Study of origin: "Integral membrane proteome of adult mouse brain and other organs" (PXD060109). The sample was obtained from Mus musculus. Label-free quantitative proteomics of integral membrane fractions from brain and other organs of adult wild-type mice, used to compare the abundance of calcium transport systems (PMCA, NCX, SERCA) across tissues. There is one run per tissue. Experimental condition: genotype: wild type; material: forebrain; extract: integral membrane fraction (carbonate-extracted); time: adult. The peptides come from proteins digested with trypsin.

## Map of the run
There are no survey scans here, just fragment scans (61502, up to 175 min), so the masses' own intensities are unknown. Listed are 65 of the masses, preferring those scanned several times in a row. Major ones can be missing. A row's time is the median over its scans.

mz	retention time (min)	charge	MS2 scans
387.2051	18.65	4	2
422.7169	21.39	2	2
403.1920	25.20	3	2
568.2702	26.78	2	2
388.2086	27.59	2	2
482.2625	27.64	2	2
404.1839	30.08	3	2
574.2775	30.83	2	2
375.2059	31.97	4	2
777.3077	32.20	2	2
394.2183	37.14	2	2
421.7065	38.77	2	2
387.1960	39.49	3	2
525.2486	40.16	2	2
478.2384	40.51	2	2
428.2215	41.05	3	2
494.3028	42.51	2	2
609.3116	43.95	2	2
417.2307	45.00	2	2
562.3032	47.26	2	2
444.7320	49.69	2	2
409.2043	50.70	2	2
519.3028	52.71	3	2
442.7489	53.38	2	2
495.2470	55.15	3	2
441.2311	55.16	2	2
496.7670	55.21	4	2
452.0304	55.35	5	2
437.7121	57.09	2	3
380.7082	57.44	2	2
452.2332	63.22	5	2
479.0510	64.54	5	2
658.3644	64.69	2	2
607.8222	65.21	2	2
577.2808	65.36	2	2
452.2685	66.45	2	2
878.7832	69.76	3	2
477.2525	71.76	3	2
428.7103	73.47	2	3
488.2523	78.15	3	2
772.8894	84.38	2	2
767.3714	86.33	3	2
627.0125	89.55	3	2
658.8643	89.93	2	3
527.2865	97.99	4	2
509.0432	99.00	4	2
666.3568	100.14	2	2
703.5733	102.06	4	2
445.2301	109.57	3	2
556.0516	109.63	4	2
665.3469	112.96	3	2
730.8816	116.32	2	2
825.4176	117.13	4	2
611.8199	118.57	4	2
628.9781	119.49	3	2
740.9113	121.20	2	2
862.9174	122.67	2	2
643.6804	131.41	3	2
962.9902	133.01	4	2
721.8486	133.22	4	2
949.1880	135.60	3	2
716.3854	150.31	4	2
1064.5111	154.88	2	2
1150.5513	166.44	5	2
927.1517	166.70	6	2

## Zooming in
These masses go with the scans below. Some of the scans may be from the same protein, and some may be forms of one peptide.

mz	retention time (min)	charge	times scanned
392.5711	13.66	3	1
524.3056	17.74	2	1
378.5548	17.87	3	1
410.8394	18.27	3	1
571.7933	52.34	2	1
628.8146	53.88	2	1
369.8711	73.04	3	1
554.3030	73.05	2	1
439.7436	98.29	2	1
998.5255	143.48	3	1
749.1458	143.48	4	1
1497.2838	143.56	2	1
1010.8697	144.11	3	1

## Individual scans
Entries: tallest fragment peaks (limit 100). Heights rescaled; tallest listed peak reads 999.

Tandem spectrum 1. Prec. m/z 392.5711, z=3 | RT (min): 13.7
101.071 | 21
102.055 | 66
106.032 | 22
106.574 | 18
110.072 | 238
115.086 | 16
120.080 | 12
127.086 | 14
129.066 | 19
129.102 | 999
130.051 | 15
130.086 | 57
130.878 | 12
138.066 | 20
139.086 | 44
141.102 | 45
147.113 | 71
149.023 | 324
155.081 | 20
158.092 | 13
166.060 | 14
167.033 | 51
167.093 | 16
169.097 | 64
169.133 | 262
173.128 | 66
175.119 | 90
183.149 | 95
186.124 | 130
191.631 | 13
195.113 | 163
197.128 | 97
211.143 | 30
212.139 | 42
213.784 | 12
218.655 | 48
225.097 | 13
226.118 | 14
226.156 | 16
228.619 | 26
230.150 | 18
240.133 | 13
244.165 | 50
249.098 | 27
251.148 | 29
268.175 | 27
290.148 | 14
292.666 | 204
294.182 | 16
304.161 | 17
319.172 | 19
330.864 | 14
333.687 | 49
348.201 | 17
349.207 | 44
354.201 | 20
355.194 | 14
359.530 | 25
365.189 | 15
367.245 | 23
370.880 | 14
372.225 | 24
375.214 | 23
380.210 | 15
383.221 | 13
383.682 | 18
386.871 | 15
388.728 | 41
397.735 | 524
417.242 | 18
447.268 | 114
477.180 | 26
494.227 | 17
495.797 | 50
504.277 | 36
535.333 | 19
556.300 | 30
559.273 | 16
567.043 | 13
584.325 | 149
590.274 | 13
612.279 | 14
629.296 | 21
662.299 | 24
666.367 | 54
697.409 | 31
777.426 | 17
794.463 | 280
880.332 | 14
Fragment assignments:
ion	m/z
imm H	110.072
y1-H2O+	129.102
y1-NH3+	130.086
y1+	147.113
b2-NH3+	169.097
b2+	186.124
y5++	292.666
internal PVP	294.182
y9+++	330.864
internal PIH	348.201
y6++	349.207
y7-H2O++	388.728
y7++	397.735
y4+	447.268
y9++	495.797
y5+	584.325
y6+	697.409
y7+	794.463
Best match: GKPVPIHGSRK (very strong)

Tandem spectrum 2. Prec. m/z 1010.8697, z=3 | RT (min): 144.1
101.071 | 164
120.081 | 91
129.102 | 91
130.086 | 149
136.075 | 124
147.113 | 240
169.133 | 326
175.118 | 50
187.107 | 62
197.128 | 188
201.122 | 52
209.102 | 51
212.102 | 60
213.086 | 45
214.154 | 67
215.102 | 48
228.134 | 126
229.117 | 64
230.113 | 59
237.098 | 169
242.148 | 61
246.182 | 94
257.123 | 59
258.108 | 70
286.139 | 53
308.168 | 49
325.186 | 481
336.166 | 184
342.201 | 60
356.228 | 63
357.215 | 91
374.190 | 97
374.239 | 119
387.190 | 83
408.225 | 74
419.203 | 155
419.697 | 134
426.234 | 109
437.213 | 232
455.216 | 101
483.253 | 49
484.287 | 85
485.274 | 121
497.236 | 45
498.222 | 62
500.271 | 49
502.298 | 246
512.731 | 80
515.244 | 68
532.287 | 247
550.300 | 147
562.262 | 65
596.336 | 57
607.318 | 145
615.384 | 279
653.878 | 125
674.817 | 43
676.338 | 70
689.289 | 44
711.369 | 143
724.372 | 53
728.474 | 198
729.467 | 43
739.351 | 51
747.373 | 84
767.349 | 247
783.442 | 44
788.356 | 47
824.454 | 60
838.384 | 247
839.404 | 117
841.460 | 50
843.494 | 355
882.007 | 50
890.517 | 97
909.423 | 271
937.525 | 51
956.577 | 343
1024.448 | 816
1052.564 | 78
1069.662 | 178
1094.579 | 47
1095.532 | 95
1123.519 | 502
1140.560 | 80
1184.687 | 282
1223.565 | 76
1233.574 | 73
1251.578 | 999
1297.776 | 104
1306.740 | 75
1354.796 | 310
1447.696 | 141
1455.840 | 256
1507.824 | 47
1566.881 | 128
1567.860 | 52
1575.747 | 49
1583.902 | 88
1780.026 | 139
Fragment assignments:
ion	m/z
imm Q	101.071
y1-H2O+	129.102
y1-NH3+	130.086
y1+	147.113
internal PV-CO	169.133
internal DV-CO	187.107
internal PV	197.128
internal VT	201.122
a2+	209.102
internal QT-H2O	212.102
internal LQ-CO	214.154
internal DV	215.102
internal VQ	228.134
internal LD	229.117
internal QT	230.113
b2+	237.098
internal LQ	242.148
y2+	246.182
internal QQ	257.123
internal AAD	258.108
internal ADV	286.139
a3+	308.168
internal VQP	325.186
b3+	336.166
internal LDL	342.201
y6-NH3++	356.228
y3-NH3+	357.215
y3+	374.239
internal TGLD	387.190
b4-H2O+	419.203
b8++	419.697
internal PVQT	426.234
b4+	437.213
b9++	455.216
internal PVQTG	483.253
y4-H2O+	484.287
y4-NH3+	485.274
y4+	502.298
b10++	512.731
b5-H2O+	532.287
b5+	550.300
b11++	562.262
internal PVQTGL	596.336
b6+	607.318
y5+	615.384
b13++	674.817
y6+	728.474
a7+	739.351
b7+	767.349
y14-H2O++	783.442
b8+	838.384
y7+	843.494
y16-NH3++	882.007
y16++	890.517
b9+	909.423
y8+	956.577
b10+	1024.448
y9+	1069.662
a11+	1095.532
b11+	1123.519
y10+	1184.687
b12-H2O+	1233.574
b12+	1251.578
y11+	1297.776
y12+	1354.796
b14+	1447.696
y13+	1455.840
y14-NH3+	1566.881
b15+	1575.747
y14+	1583.902
y16+	1780.026
Best match: [+27.9949]-AHVTLGC[+57.0215]AADVQPVQTGLDLLDILQQVK (strong)

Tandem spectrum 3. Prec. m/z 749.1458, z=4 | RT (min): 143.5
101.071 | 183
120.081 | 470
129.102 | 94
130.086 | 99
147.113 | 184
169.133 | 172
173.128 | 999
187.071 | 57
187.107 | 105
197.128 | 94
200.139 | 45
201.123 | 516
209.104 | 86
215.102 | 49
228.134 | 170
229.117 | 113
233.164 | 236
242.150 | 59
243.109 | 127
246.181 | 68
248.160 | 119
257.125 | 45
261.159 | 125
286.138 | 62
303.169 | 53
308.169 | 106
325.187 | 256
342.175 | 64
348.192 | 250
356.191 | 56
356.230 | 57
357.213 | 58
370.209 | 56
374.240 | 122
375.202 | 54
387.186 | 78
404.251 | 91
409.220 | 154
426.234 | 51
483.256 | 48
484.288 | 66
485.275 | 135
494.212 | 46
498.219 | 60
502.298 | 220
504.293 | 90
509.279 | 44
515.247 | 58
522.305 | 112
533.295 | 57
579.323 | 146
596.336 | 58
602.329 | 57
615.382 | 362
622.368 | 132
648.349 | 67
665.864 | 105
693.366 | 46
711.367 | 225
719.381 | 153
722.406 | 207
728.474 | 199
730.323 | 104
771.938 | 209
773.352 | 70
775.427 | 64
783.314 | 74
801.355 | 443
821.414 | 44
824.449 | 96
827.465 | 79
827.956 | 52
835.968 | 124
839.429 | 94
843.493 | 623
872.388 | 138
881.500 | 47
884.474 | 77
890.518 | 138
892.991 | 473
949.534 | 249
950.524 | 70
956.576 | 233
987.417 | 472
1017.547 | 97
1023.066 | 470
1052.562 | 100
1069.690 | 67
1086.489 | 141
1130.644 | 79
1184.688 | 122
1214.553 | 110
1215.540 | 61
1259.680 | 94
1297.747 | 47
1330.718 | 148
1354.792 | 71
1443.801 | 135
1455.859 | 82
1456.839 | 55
Relative to scan 2, the neutral mass is about 37.03 Da lighter. Recurring here: scan 2's y4+, y5+, y6+, y7+, y8+, y10+, y12+ and y16++. Moved by the same mass, divided by the ion's charge: scan 2's b7+ to 730.323, b8+ to 801.355, b9+ to 872.388, b10+ to 987.417, b10++ to 494.212.
Fragment assignments:
ion	m/z
imm Q	101.071
y1-H2O+	129.102
y1-NH3+	130.086
y1+	147.113
b2+	209.104
y2+	246.181
internal ADV	286.138
b3+	308.169
internal VQP	325.187
internal QQV	356.191
y3-H2O+	356.230
y3-NH3+	357.213
internal LQQ	370.209
y3+	374.240
internal TGLD	387.186
b4+	409.220
internal PVQT	426.234
internal PVQTG	483.256
y4-H2O+	484.288
y4-NH3+	485.275
b10++	494.212
y4+	502.298
b5-H2O+	504.293
b5+	522.305
b6+	579.323
internal PVQTGL	596.336
y5+	615.382
y6+	728.474
b7+	730.323
b8+	801.355
y7+	843.493
b9+	872.388
y16-H2O++	881.500
y16++	890.518
y8+	956.576
b10+	987.417
b11+	1086.489
y10+	1184.688
b12+	1214.553
y12+	1354.792
Best match: AHVTLGC[+47.9847]AADVQPVQTGLDLLDILQQVK (strong)

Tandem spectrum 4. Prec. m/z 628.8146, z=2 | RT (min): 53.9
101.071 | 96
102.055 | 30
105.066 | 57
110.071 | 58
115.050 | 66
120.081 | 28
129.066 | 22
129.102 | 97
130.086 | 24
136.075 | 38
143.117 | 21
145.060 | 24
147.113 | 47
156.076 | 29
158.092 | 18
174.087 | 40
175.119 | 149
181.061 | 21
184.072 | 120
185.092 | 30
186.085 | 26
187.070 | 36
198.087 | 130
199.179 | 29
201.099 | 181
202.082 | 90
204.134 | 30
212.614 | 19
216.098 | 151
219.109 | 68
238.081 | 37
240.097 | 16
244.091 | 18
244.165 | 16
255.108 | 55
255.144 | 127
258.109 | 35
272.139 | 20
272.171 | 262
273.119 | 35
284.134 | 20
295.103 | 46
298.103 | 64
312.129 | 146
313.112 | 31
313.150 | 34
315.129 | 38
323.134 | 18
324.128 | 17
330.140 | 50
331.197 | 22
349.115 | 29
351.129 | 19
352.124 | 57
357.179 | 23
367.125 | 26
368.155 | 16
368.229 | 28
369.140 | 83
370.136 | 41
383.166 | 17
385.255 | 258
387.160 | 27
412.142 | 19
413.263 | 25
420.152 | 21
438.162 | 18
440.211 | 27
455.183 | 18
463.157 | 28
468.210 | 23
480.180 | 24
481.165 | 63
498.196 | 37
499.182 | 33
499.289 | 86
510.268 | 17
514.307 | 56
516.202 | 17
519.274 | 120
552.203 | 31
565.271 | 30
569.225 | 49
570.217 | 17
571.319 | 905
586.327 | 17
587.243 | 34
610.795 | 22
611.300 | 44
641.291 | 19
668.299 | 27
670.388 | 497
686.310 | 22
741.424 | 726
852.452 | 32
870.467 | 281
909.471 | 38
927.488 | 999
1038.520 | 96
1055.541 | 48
Fragment assignments:
ion	m/z
imm Q	101.071
imm E	102.055
b2+	115.050
internal GS	145.060
y1-NH3+	158.092
a3+	174.087
y1+	175.119
b3-H2O+	184.072
internal QG	186.085
internal GE	187.070
internal SQ-H2O	198.087
b3+	202.082
internal SQ	216.098
internal GEA-H2O	240.097
internal GSQ-H2O	255.108
y2-NH3+	255.144
internal GEA	258.109
y2+	272.171
internal GSQ	273.119
b4-H2O+	312.129
b4-NH3+	313.112
internal QGE	315.129
b4+	330.140
internal GEAV	357.179
y3-NH3+	368.229
b5-NH3+	370.136
y3+	385.255
b5+	387.160
b6-H2O+	498.196
b6-NH3+	499.182
b6+	516.202
y10-H2O++	519.274
b7-H2O+	569.225
b7-NH3+	570.217
y5+	571.319
b7+	587.243
b8-H2O+	668.299
y6+	670.388
b8+	686.310
y7+	741.424
y8-H2O+	852.452
y8+	870.467
y9-H2O+	909.471
y9+	927.488
y10-NH3+	1038.520
y10+	1055.541
Best match: GGSQGEAVGELPR (very strong)

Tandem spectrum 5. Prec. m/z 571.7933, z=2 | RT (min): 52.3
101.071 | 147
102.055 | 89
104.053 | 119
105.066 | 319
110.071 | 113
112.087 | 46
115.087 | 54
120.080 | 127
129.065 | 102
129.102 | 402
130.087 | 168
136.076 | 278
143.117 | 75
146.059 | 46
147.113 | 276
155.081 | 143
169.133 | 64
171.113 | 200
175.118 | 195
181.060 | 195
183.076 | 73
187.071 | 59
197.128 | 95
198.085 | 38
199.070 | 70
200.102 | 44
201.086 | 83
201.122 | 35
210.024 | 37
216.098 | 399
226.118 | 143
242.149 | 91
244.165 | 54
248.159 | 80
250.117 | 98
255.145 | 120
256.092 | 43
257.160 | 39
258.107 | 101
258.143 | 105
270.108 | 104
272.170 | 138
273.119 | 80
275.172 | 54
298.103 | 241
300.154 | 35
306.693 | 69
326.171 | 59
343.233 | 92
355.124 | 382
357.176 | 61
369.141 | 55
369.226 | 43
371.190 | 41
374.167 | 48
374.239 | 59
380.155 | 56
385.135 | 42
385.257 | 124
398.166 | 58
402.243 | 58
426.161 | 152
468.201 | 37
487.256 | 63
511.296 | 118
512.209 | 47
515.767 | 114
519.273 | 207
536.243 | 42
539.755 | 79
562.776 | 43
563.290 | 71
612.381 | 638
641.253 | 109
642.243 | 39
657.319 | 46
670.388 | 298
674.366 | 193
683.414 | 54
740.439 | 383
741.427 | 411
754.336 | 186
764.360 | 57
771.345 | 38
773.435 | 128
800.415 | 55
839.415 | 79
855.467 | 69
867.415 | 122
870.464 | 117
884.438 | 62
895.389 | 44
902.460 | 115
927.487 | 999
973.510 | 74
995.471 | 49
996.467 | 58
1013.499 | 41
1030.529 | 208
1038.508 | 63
Compared with scan 4, the neutral mass is about 114.04 Da lighter. Shared peaks include that scan's y1+, y2+, y3+, y6+, y7+, y8+ and y9+. Shifted by that mass: scan 4's b4+ to 216.098 (b2+ here), b5+ to 273.119 (b3+ here).
Fragment assignments:
ion	m/z
imm Q	101.071
imm E	102.055
imm R-NH3	112.087
y1+	175.118
b2-H2O+	198.085
b2-NH3+	199.070
b2+	216.098
y2-NH3+	255.145
b3-NH3+	256.092
internal GEA	258.107
y2+	272.170
b3+	273.119
internal EAV	300.154
internal GEAV	357.176
b4-NH3+	385.135
y3+	385.257
y10-H2O++	519.273
y6+	670.388
y7+	741.427
y8+	870.464
y9+	927.487
y10-NH3+	1038.508
Best match: SQGEAVGELPR (very strong)

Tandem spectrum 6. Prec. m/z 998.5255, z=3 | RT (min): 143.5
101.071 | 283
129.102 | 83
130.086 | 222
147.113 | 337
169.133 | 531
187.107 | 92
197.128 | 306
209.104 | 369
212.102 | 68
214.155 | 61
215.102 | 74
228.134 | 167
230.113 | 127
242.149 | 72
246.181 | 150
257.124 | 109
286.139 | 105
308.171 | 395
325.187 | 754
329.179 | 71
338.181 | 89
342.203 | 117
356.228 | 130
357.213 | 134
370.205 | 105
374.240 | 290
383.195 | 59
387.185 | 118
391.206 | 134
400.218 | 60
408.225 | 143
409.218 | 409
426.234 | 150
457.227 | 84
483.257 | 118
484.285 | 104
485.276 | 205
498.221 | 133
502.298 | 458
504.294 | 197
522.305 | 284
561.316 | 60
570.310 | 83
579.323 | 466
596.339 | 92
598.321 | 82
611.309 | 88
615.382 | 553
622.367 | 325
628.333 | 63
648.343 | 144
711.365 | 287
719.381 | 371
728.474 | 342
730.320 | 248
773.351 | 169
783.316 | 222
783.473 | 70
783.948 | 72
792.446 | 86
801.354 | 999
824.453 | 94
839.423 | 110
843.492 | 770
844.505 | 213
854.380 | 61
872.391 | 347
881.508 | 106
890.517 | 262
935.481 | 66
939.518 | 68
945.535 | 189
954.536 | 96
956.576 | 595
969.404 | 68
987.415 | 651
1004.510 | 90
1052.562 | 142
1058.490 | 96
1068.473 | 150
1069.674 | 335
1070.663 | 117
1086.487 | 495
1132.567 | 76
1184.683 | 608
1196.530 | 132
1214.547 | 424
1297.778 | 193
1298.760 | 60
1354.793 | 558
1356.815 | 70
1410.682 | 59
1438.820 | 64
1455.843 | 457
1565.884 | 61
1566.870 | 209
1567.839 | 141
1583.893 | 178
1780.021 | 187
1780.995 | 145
The same neutral mass as scan 3, at another charge and at about the same time. Shared peaks include scan 3's y4+, y5+, y6+, y7+, y8+, y10+, y12+ and y16++.
Fragment assignments:
ion	m/z
imm Q	101.071
y1-H2O+	129.102
y1-NH3+	130.086
y1+	147.113
internal PV-CO	169.133
internal DV-CO	187.107
internal PV	197.128
b2+	209.104
internal QT-H2O	212.102
internal LQ-CO	214.155
internal DV	215.102
internal VQ	228.134
internal QT	230.113
internal LQ	242.149
y2+	246.181
internal QQ	257.124
internal ADV	286.139
b3+	308.171
internal VQP	325.187
internal VQT	329.179
internal HVT	338.181
internal LDL	342.203
y6-NH3++	356.228
y3-NH3+	357.213
internal LQQ	370.205
y3+	374.240
internal TGLD	387.185
b4-H2O+	391.206
internal QTGL	400.218
b4+	409.218
internal PVQT	426.234
internal DLLD	457.227
internal PVQTG	483.257
y4-H2O+	484.285
y4-NH3+	485.276
y4+	502.298
b5-H2O+	504.294
b5+	522.305
b6-H2O+	561.316
b6+	579.323
internal PVQTGL	596.339
y5+	615.382
y6+	728.474
b7+	730.320
y14-NH3++	783.948
y14++	792.446
b8+	801.354
y7+	843.492
b9-H2O+	854.380
b9+	872.391
y16-H2O++	881.508
y16++	890.517
y17-H2O++	945.535
y17++	954.536
y8+	956.576
b10-H2O+	969.404
b10+	987.415
a11+	1058.490
b11-H2O+	1068.473
y9+	1069.674
b11+	1086.487
y10+	1184.683
b12-H2O+	1196.530
b12+	1214.547
y11+	1297.778
y12+	1354.793
b14+	1410.682
y13-NH3+	1438.820
y13+	1455.843
y14-H2O+	1565.884
y14-NH3+	1566.870
y14+	1583.893
y16+	1780.021
Best match: AHVTLGC[+47.9847]AADVQPVQTGLDLLDILQQVK (strong)

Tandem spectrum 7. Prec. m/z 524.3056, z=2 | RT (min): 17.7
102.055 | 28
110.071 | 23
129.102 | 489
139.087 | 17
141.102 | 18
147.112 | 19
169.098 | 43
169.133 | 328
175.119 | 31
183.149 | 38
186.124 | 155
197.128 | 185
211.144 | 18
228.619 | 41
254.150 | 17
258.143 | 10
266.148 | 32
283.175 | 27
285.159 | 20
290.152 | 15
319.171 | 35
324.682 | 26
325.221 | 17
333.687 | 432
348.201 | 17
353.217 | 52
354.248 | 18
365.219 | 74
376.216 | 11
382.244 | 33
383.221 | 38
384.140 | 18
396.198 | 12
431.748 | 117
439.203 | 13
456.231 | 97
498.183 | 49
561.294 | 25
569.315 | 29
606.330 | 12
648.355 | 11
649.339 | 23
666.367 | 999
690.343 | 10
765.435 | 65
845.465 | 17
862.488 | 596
Against scan 1, this peptide measures about 128.09 Da lighter. Shared peaks include scan 1's b2+. Moved by the same mass, divided by the ion's charge: scan 1's y4+ to 319.171 (y3+ here), y5+ to 456.231 (y4+ here), y6+ to 569.315 (y5+ here), y6++ to 285.159 (y5++ here), y7+ to 666.367 (y6+ here).
Fragment assignments:
ion	m/z
imm H	110.071
b2-NH3+	169.098
internal PV-CO	169.133
y1+	175.119
internal PI-CO	183.149
b2+	186.124
internal PV	197.128
internal PI	211.144
b3-NH3+	266.148
b3+	283.175
y5++	285.159
y3+	319.171
y6-H2O++	324.682
internal KPV	325.221
y6++	333.687
internal PIH	348.201
a4+	354.248
b4+	382.244
y7++	383.221
y8++	431.748
y4-NH3+	439.203
y4+	456.231
y5+	569.315
y6-H2O+	648.355
y6-NH3+	649.339
y6+	666.367
y7+	765.435
y8-NH3+	845.465
y8+	862.488
Best match: GKPVPIHGSR (very strong)

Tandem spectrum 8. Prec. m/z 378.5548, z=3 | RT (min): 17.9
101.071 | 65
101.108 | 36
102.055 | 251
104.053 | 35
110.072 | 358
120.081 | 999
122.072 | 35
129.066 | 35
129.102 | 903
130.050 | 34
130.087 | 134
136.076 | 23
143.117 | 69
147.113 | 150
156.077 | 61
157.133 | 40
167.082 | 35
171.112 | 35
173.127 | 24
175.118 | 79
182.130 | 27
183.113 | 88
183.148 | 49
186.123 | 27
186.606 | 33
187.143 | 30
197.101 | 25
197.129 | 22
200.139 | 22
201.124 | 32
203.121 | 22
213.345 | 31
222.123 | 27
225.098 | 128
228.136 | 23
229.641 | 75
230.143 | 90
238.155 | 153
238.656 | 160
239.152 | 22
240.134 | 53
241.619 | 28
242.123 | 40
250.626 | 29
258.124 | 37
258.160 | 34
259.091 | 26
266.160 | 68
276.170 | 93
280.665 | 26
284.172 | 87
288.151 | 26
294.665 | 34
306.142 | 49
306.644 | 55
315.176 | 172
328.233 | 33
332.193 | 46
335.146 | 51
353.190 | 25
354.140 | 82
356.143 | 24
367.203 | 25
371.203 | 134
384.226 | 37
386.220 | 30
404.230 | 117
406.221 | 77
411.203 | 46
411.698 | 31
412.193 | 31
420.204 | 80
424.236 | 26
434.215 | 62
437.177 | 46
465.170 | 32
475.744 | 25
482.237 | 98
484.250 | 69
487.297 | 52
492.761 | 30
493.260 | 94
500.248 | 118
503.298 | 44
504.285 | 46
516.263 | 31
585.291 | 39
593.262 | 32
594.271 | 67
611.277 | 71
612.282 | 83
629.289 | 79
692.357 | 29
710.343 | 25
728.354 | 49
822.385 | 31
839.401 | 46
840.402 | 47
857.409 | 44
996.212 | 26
Fragment assignments: no ion series assigned
Best match: none found
Several fragments fit a peptide of similar m/z: FKQVEESHK/3 at m/z 377.86, with y1+ 147.113, b2+ 276.170, y2+ 284.172, y3+ 371.203, b3+ 404.230, y4+ 500.248, b4+ 503.298, y5+ 629.289, y6+ 728.354

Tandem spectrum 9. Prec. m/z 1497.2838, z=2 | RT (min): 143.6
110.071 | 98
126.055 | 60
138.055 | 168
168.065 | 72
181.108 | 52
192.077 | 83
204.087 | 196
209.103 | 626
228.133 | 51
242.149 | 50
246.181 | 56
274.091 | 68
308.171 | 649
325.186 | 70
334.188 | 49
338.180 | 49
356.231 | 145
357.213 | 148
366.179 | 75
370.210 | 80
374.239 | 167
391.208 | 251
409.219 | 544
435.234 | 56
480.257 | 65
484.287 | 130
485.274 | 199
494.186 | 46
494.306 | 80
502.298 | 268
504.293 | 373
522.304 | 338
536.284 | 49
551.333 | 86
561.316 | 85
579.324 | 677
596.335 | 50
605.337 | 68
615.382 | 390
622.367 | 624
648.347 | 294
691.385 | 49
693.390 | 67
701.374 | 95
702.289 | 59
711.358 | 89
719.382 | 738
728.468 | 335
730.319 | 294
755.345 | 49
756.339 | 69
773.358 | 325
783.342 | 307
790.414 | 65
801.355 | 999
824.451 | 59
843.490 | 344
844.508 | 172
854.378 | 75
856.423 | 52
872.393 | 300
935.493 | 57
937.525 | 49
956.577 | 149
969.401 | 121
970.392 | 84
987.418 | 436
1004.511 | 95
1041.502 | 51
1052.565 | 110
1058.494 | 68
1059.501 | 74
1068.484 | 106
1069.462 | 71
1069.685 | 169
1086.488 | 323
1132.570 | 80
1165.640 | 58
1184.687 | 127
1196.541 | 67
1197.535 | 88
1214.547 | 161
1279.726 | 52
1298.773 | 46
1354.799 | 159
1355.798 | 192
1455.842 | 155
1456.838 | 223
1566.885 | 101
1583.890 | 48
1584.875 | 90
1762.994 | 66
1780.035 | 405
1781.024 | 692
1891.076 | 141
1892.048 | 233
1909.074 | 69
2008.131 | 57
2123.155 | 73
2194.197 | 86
Same neutral mass as scan 3, at another charge and at about the same time. The peaks in common include that scan's y3+, y4+, y5+, y6+, y7+, y8+, y10+ and y12+.
Fragment assignments:
ion	m/z
imm H	110.071
a2+	181.108
b2+	209.103
internal VQ	228.133
internal LQ	242.149
y2+	246.181
b3+	308.171
internal VQP	325.186
internal HVT	338.180
y3-H2O+	356.231
y3-NH3+	357.213
internal LQQ	370.210
y3+	374.239
b4-H2O+	391.208
b4+	409.219
y4-H2O+	484.287
y4-NH3+	485.274
a5+	494.306
y4+	502.298
b5-H2O+	504.293
b5+	522.304
a6+	551.333
b6-H2O+	561.316
b6+	579.324
y5+	615.382
y6+	728.468
b7+	730.319
a8+	773.358
b8-H2O+	783.342
b8+	801.355
y7+	843.490
b9-H2O+	854.378
b9+	872.393
y8+	956.577
b10-H2O+	969.401
b10+	987.418
a11+	1058.494
a11+ M+1	1059.501
b11-H2O+	1068.484
b11+	1086.488
y10+	1184.687
b12-H2O+	1196.541
b12-H2O+ M+1	1197.535
b12+	1214.547
y12+	1354.799
y12+ M+1	1355.798
y13+	1455.842
y13+ M+1	1456.838
y14-NH3+	1566.885
y14+	1583.890
y16-NH3+	1762.994
y16+	1780.035
y16+ M+1	1781.024
Best match: AHVTLGC[+47.9847]AADVQPVQTGLDLLDILQQVK (strong)

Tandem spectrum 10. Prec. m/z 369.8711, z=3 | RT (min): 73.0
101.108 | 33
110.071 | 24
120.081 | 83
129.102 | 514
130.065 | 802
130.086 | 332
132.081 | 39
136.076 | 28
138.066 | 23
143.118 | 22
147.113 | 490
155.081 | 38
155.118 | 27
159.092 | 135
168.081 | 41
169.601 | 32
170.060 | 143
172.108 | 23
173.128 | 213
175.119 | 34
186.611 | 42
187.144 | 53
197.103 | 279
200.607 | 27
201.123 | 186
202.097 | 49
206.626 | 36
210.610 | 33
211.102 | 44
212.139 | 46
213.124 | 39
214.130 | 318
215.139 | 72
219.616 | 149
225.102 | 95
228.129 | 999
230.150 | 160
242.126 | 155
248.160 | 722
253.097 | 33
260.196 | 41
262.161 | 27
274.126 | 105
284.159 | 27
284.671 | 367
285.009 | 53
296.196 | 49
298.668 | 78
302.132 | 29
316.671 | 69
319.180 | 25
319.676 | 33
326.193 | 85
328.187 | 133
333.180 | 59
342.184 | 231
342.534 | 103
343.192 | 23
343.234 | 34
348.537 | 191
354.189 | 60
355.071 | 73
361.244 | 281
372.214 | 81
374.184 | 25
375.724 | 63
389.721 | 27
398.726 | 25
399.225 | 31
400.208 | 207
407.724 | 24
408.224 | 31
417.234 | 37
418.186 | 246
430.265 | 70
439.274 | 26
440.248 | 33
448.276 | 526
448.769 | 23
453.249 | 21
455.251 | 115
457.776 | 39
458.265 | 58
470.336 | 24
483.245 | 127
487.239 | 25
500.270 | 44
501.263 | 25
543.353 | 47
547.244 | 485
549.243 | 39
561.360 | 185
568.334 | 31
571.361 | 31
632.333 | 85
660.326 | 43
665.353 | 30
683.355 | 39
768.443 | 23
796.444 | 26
Fragment assignments:
ion	m/z
imm K	101.108
y1-H2O+	129.102
y1-NH3+	130.086
y1+	147.113
imm W	159.092
b2-NH3+	197.103
b3++	200.607
b2+	214.130
y2-H2O+	230.150
y2+	248.160
b4++	274.126
y3-H2O+	343.234
precursor-CH4SO+++	348.537
y3+	361.244
a3+	372.214
b6++	374.184
b3+	400.208
y4-H2O+	430.265
y4+	448.276
b4-CH4SO+	483.245
y5-H2O+	543.353
b4+	547.244
y5+	561.360
a5+	632.333
b5+	660.326
b7-CH4SO+	796.444
Best match: GRWM[+15.9949]LSLTK (very strong)

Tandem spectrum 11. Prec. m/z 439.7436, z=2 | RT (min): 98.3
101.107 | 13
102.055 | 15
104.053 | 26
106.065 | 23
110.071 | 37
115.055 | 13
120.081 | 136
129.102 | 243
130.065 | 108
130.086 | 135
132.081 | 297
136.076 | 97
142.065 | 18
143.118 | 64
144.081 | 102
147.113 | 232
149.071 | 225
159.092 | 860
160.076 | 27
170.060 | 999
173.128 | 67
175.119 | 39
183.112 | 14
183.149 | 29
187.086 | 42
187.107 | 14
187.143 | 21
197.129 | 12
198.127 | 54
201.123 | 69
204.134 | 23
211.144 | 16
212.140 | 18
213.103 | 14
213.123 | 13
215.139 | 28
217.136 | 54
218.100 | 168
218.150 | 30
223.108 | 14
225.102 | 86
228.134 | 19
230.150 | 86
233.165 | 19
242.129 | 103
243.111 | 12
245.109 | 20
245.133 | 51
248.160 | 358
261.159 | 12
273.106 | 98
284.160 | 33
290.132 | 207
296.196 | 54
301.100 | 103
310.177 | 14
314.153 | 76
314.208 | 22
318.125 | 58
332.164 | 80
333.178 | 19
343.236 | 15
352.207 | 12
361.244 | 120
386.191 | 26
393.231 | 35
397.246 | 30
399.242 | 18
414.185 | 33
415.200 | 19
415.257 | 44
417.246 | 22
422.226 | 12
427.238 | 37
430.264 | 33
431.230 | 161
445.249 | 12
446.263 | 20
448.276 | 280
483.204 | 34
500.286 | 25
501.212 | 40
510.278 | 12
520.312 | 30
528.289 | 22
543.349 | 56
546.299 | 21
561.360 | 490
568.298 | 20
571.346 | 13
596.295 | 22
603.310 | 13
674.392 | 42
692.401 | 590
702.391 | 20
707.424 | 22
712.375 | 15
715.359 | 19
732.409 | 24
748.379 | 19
Relative to scan 10, the neutral mass is about 229.12 Da lighter. Shared peaks include that scan's y1+, y2+, y3+, y4+ and y5+. Shifted by that mass: that scan's b4+ to 318.125 (b2+ here).
Fragment assignments:
ion	m/z
imm K	101.107
imm M	104.053
y1-H2O+	129.102
y1-NH3+	130.086
y1+	147.113
imm W	159.092
internal LS-CO	173.128
internal LS-H2O	183.112
internal LT-CO	187.143
internal LT-H2O	197.129
internal LS	201.123
internal LT	215.139
internal ML-CO	217.136
y2-H2O+	230.150
internal ML	245.133
y2+	248.160
a2+	290.132
internal LSL-H2O	296.196
internal MLS-H2O	314.153
internal LSL	314.208
b2+	318.125
internal MLS	332.164
y3-H2O+	343.236
y3+	361.244
internal LSLT	415.257
y4-H2O+	430.264
precursor-NH3++	431.230
internal MLSL	445.249
y4+	448.276
y5-H2O+	543.349
y5+	561.360
y6-H2O+	674.392
y6+	692.401
Best match: WMLSLTK (very strong)

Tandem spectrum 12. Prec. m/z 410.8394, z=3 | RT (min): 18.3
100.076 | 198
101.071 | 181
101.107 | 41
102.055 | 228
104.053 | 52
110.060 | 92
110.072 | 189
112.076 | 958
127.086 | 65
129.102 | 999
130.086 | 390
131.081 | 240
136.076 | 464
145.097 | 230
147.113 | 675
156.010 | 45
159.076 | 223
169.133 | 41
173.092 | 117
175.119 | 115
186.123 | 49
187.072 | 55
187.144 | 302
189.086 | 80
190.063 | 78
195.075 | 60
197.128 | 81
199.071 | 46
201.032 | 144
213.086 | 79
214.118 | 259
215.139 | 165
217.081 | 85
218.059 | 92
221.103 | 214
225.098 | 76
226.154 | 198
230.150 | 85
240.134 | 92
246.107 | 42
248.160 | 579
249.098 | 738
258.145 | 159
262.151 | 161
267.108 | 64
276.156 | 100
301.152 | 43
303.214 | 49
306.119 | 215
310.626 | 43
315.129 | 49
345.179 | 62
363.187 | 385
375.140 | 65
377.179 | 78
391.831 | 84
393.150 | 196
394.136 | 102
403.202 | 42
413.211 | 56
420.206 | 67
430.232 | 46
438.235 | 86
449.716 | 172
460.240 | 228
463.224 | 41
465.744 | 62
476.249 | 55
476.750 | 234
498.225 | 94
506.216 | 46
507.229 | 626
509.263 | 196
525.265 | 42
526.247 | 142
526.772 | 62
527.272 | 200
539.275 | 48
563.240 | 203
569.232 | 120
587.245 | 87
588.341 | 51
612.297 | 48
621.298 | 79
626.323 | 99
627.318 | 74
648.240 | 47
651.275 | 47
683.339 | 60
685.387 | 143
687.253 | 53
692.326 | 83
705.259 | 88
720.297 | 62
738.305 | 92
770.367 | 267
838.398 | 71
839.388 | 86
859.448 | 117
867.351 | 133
Fragment assignments:
ion	m/z
imm K	101.107
imm E	102.055
y1-H2O+	129.102
y1-NH3+	130.086
imm Y	136.076
y1+	147.113
y3-H2O++	173.092
a2+	190.063
b2+	218.059
y2-H2O+	258.145
y2+	276.156
y3-H2O+	345.179
y3+	363.187
y9+++	391.831
y7++	449.716
y8-H2O++	498.225
y8++	507.229
y4+	526.247
y9++	587.245
b6-H2O+	687.253
b6+	705.259
Best match: GC[+57.0215]DRDTYSEK (very strong)

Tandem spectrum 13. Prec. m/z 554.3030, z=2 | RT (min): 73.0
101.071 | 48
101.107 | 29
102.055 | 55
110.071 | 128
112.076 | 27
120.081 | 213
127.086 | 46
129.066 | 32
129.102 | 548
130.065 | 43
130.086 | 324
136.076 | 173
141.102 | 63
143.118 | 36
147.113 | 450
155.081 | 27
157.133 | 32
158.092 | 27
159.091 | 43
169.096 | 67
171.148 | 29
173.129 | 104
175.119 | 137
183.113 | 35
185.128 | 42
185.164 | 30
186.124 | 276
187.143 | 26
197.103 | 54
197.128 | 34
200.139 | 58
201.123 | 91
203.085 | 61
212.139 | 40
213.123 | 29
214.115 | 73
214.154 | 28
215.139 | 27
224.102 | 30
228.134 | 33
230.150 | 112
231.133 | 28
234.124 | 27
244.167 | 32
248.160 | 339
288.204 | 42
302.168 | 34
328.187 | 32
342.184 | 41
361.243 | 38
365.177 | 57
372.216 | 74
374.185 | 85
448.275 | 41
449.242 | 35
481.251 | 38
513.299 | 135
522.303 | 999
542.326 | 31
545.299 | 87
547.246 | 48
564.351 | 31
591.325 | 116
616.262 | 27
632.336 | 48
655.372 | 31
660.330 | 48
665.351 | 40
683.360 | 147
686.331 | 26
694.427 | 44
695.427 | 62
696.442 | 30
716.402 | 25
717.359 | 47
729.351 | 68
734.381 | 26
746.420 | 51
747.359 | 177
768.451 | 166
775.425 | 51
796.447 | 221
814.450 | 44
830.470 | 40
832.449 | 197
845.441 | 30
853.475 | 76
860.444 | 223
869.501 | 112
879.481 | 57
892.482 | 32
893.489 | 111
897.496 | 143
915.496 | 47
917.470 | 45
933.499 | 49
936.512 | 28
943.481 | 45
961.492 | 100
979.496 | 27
The same neutral mass as scan 10, at another charge and at about the same time. Shared peaks include that scan's b4+, b5+, b6++, y1+, y2+, y3+ and y4+.
Fragment assignments:
ion	m/z
imm K	101.107
y1-H2O+	129.102
y1-NH3+	130.086
y1+	147.113
imm W	159.091
b2-NH3+	197.103
y2-H2O+	230.150
y2-NH3+	231.133
y2+	248.160
internal SLT	302.168
y3+	361.243
b6-H2O++	365.177
a3+	372.216
b6++	374.185
y4+	448.275
b8++	481.251
precursor-CH4SO++	522.303
precursor-H2O++	545.299
b4+	547.246
a5+	632.336
b5+	660.330
b6-CH4SO+	683.360
b6-H2O+	729.351
b6+	747.359
b7-CH4SO+	796.447
a7+	832.449
b7+	860.444
b8-CH4SO+	897.496
a8+	933.499
b8-H2O+	943.481
b8+	961.492
Best match: GRWM[+15.9949]LSLTK (very strong)

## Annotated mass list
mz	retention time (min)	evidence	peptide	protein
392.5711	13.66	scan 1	GKPVPIHGSRK	Cnp
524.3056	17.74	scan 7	GKPVPIHGSR	Cnp
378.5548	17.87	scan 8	no label	-
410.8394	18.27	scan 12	GC[+57.0215]DRDTYSEK	Clstn1
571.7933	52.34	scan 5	SQGEAVGELPR	Cnp
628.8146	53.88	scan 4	GGSQGEAVGELPR	Cnp
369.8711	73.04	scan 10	GRWM[+15.9949]LSLTK	Cnp
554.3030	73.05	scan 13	GRWM[+15.9949]LSLTK	Cnp
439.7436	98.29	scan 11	WMLSLTK	Cnp
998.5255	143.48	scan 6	AHVTLGC[+47.9847]AADVQPVQTGLDLLDILQQVK	Cnp
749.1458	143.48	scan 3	AHVTLGC[+47.9847]AADVQPVQTGLDLLDILQQVK	Cnp
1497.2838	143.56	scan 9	AHVTLGC[+47.9847]AADVQPVQTGLDLLDILQQVK	Cnp
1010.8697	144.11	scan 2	[+27.9949]-AHVTLGC[+57.0215]AADVQPVQTGLDLLDILQQVK	Cnp

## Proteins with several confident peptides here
- Scans 1, 2, 3, 4, 5, 6, 7, 9, 10, 11 and 13: 7 peptides of 2',3'-cyclic-nucleotide 3'-phosphodiesterase (Cnp, P16330). These scans cover residues 328-368, 377-385 and 400-410 of its 420 residues.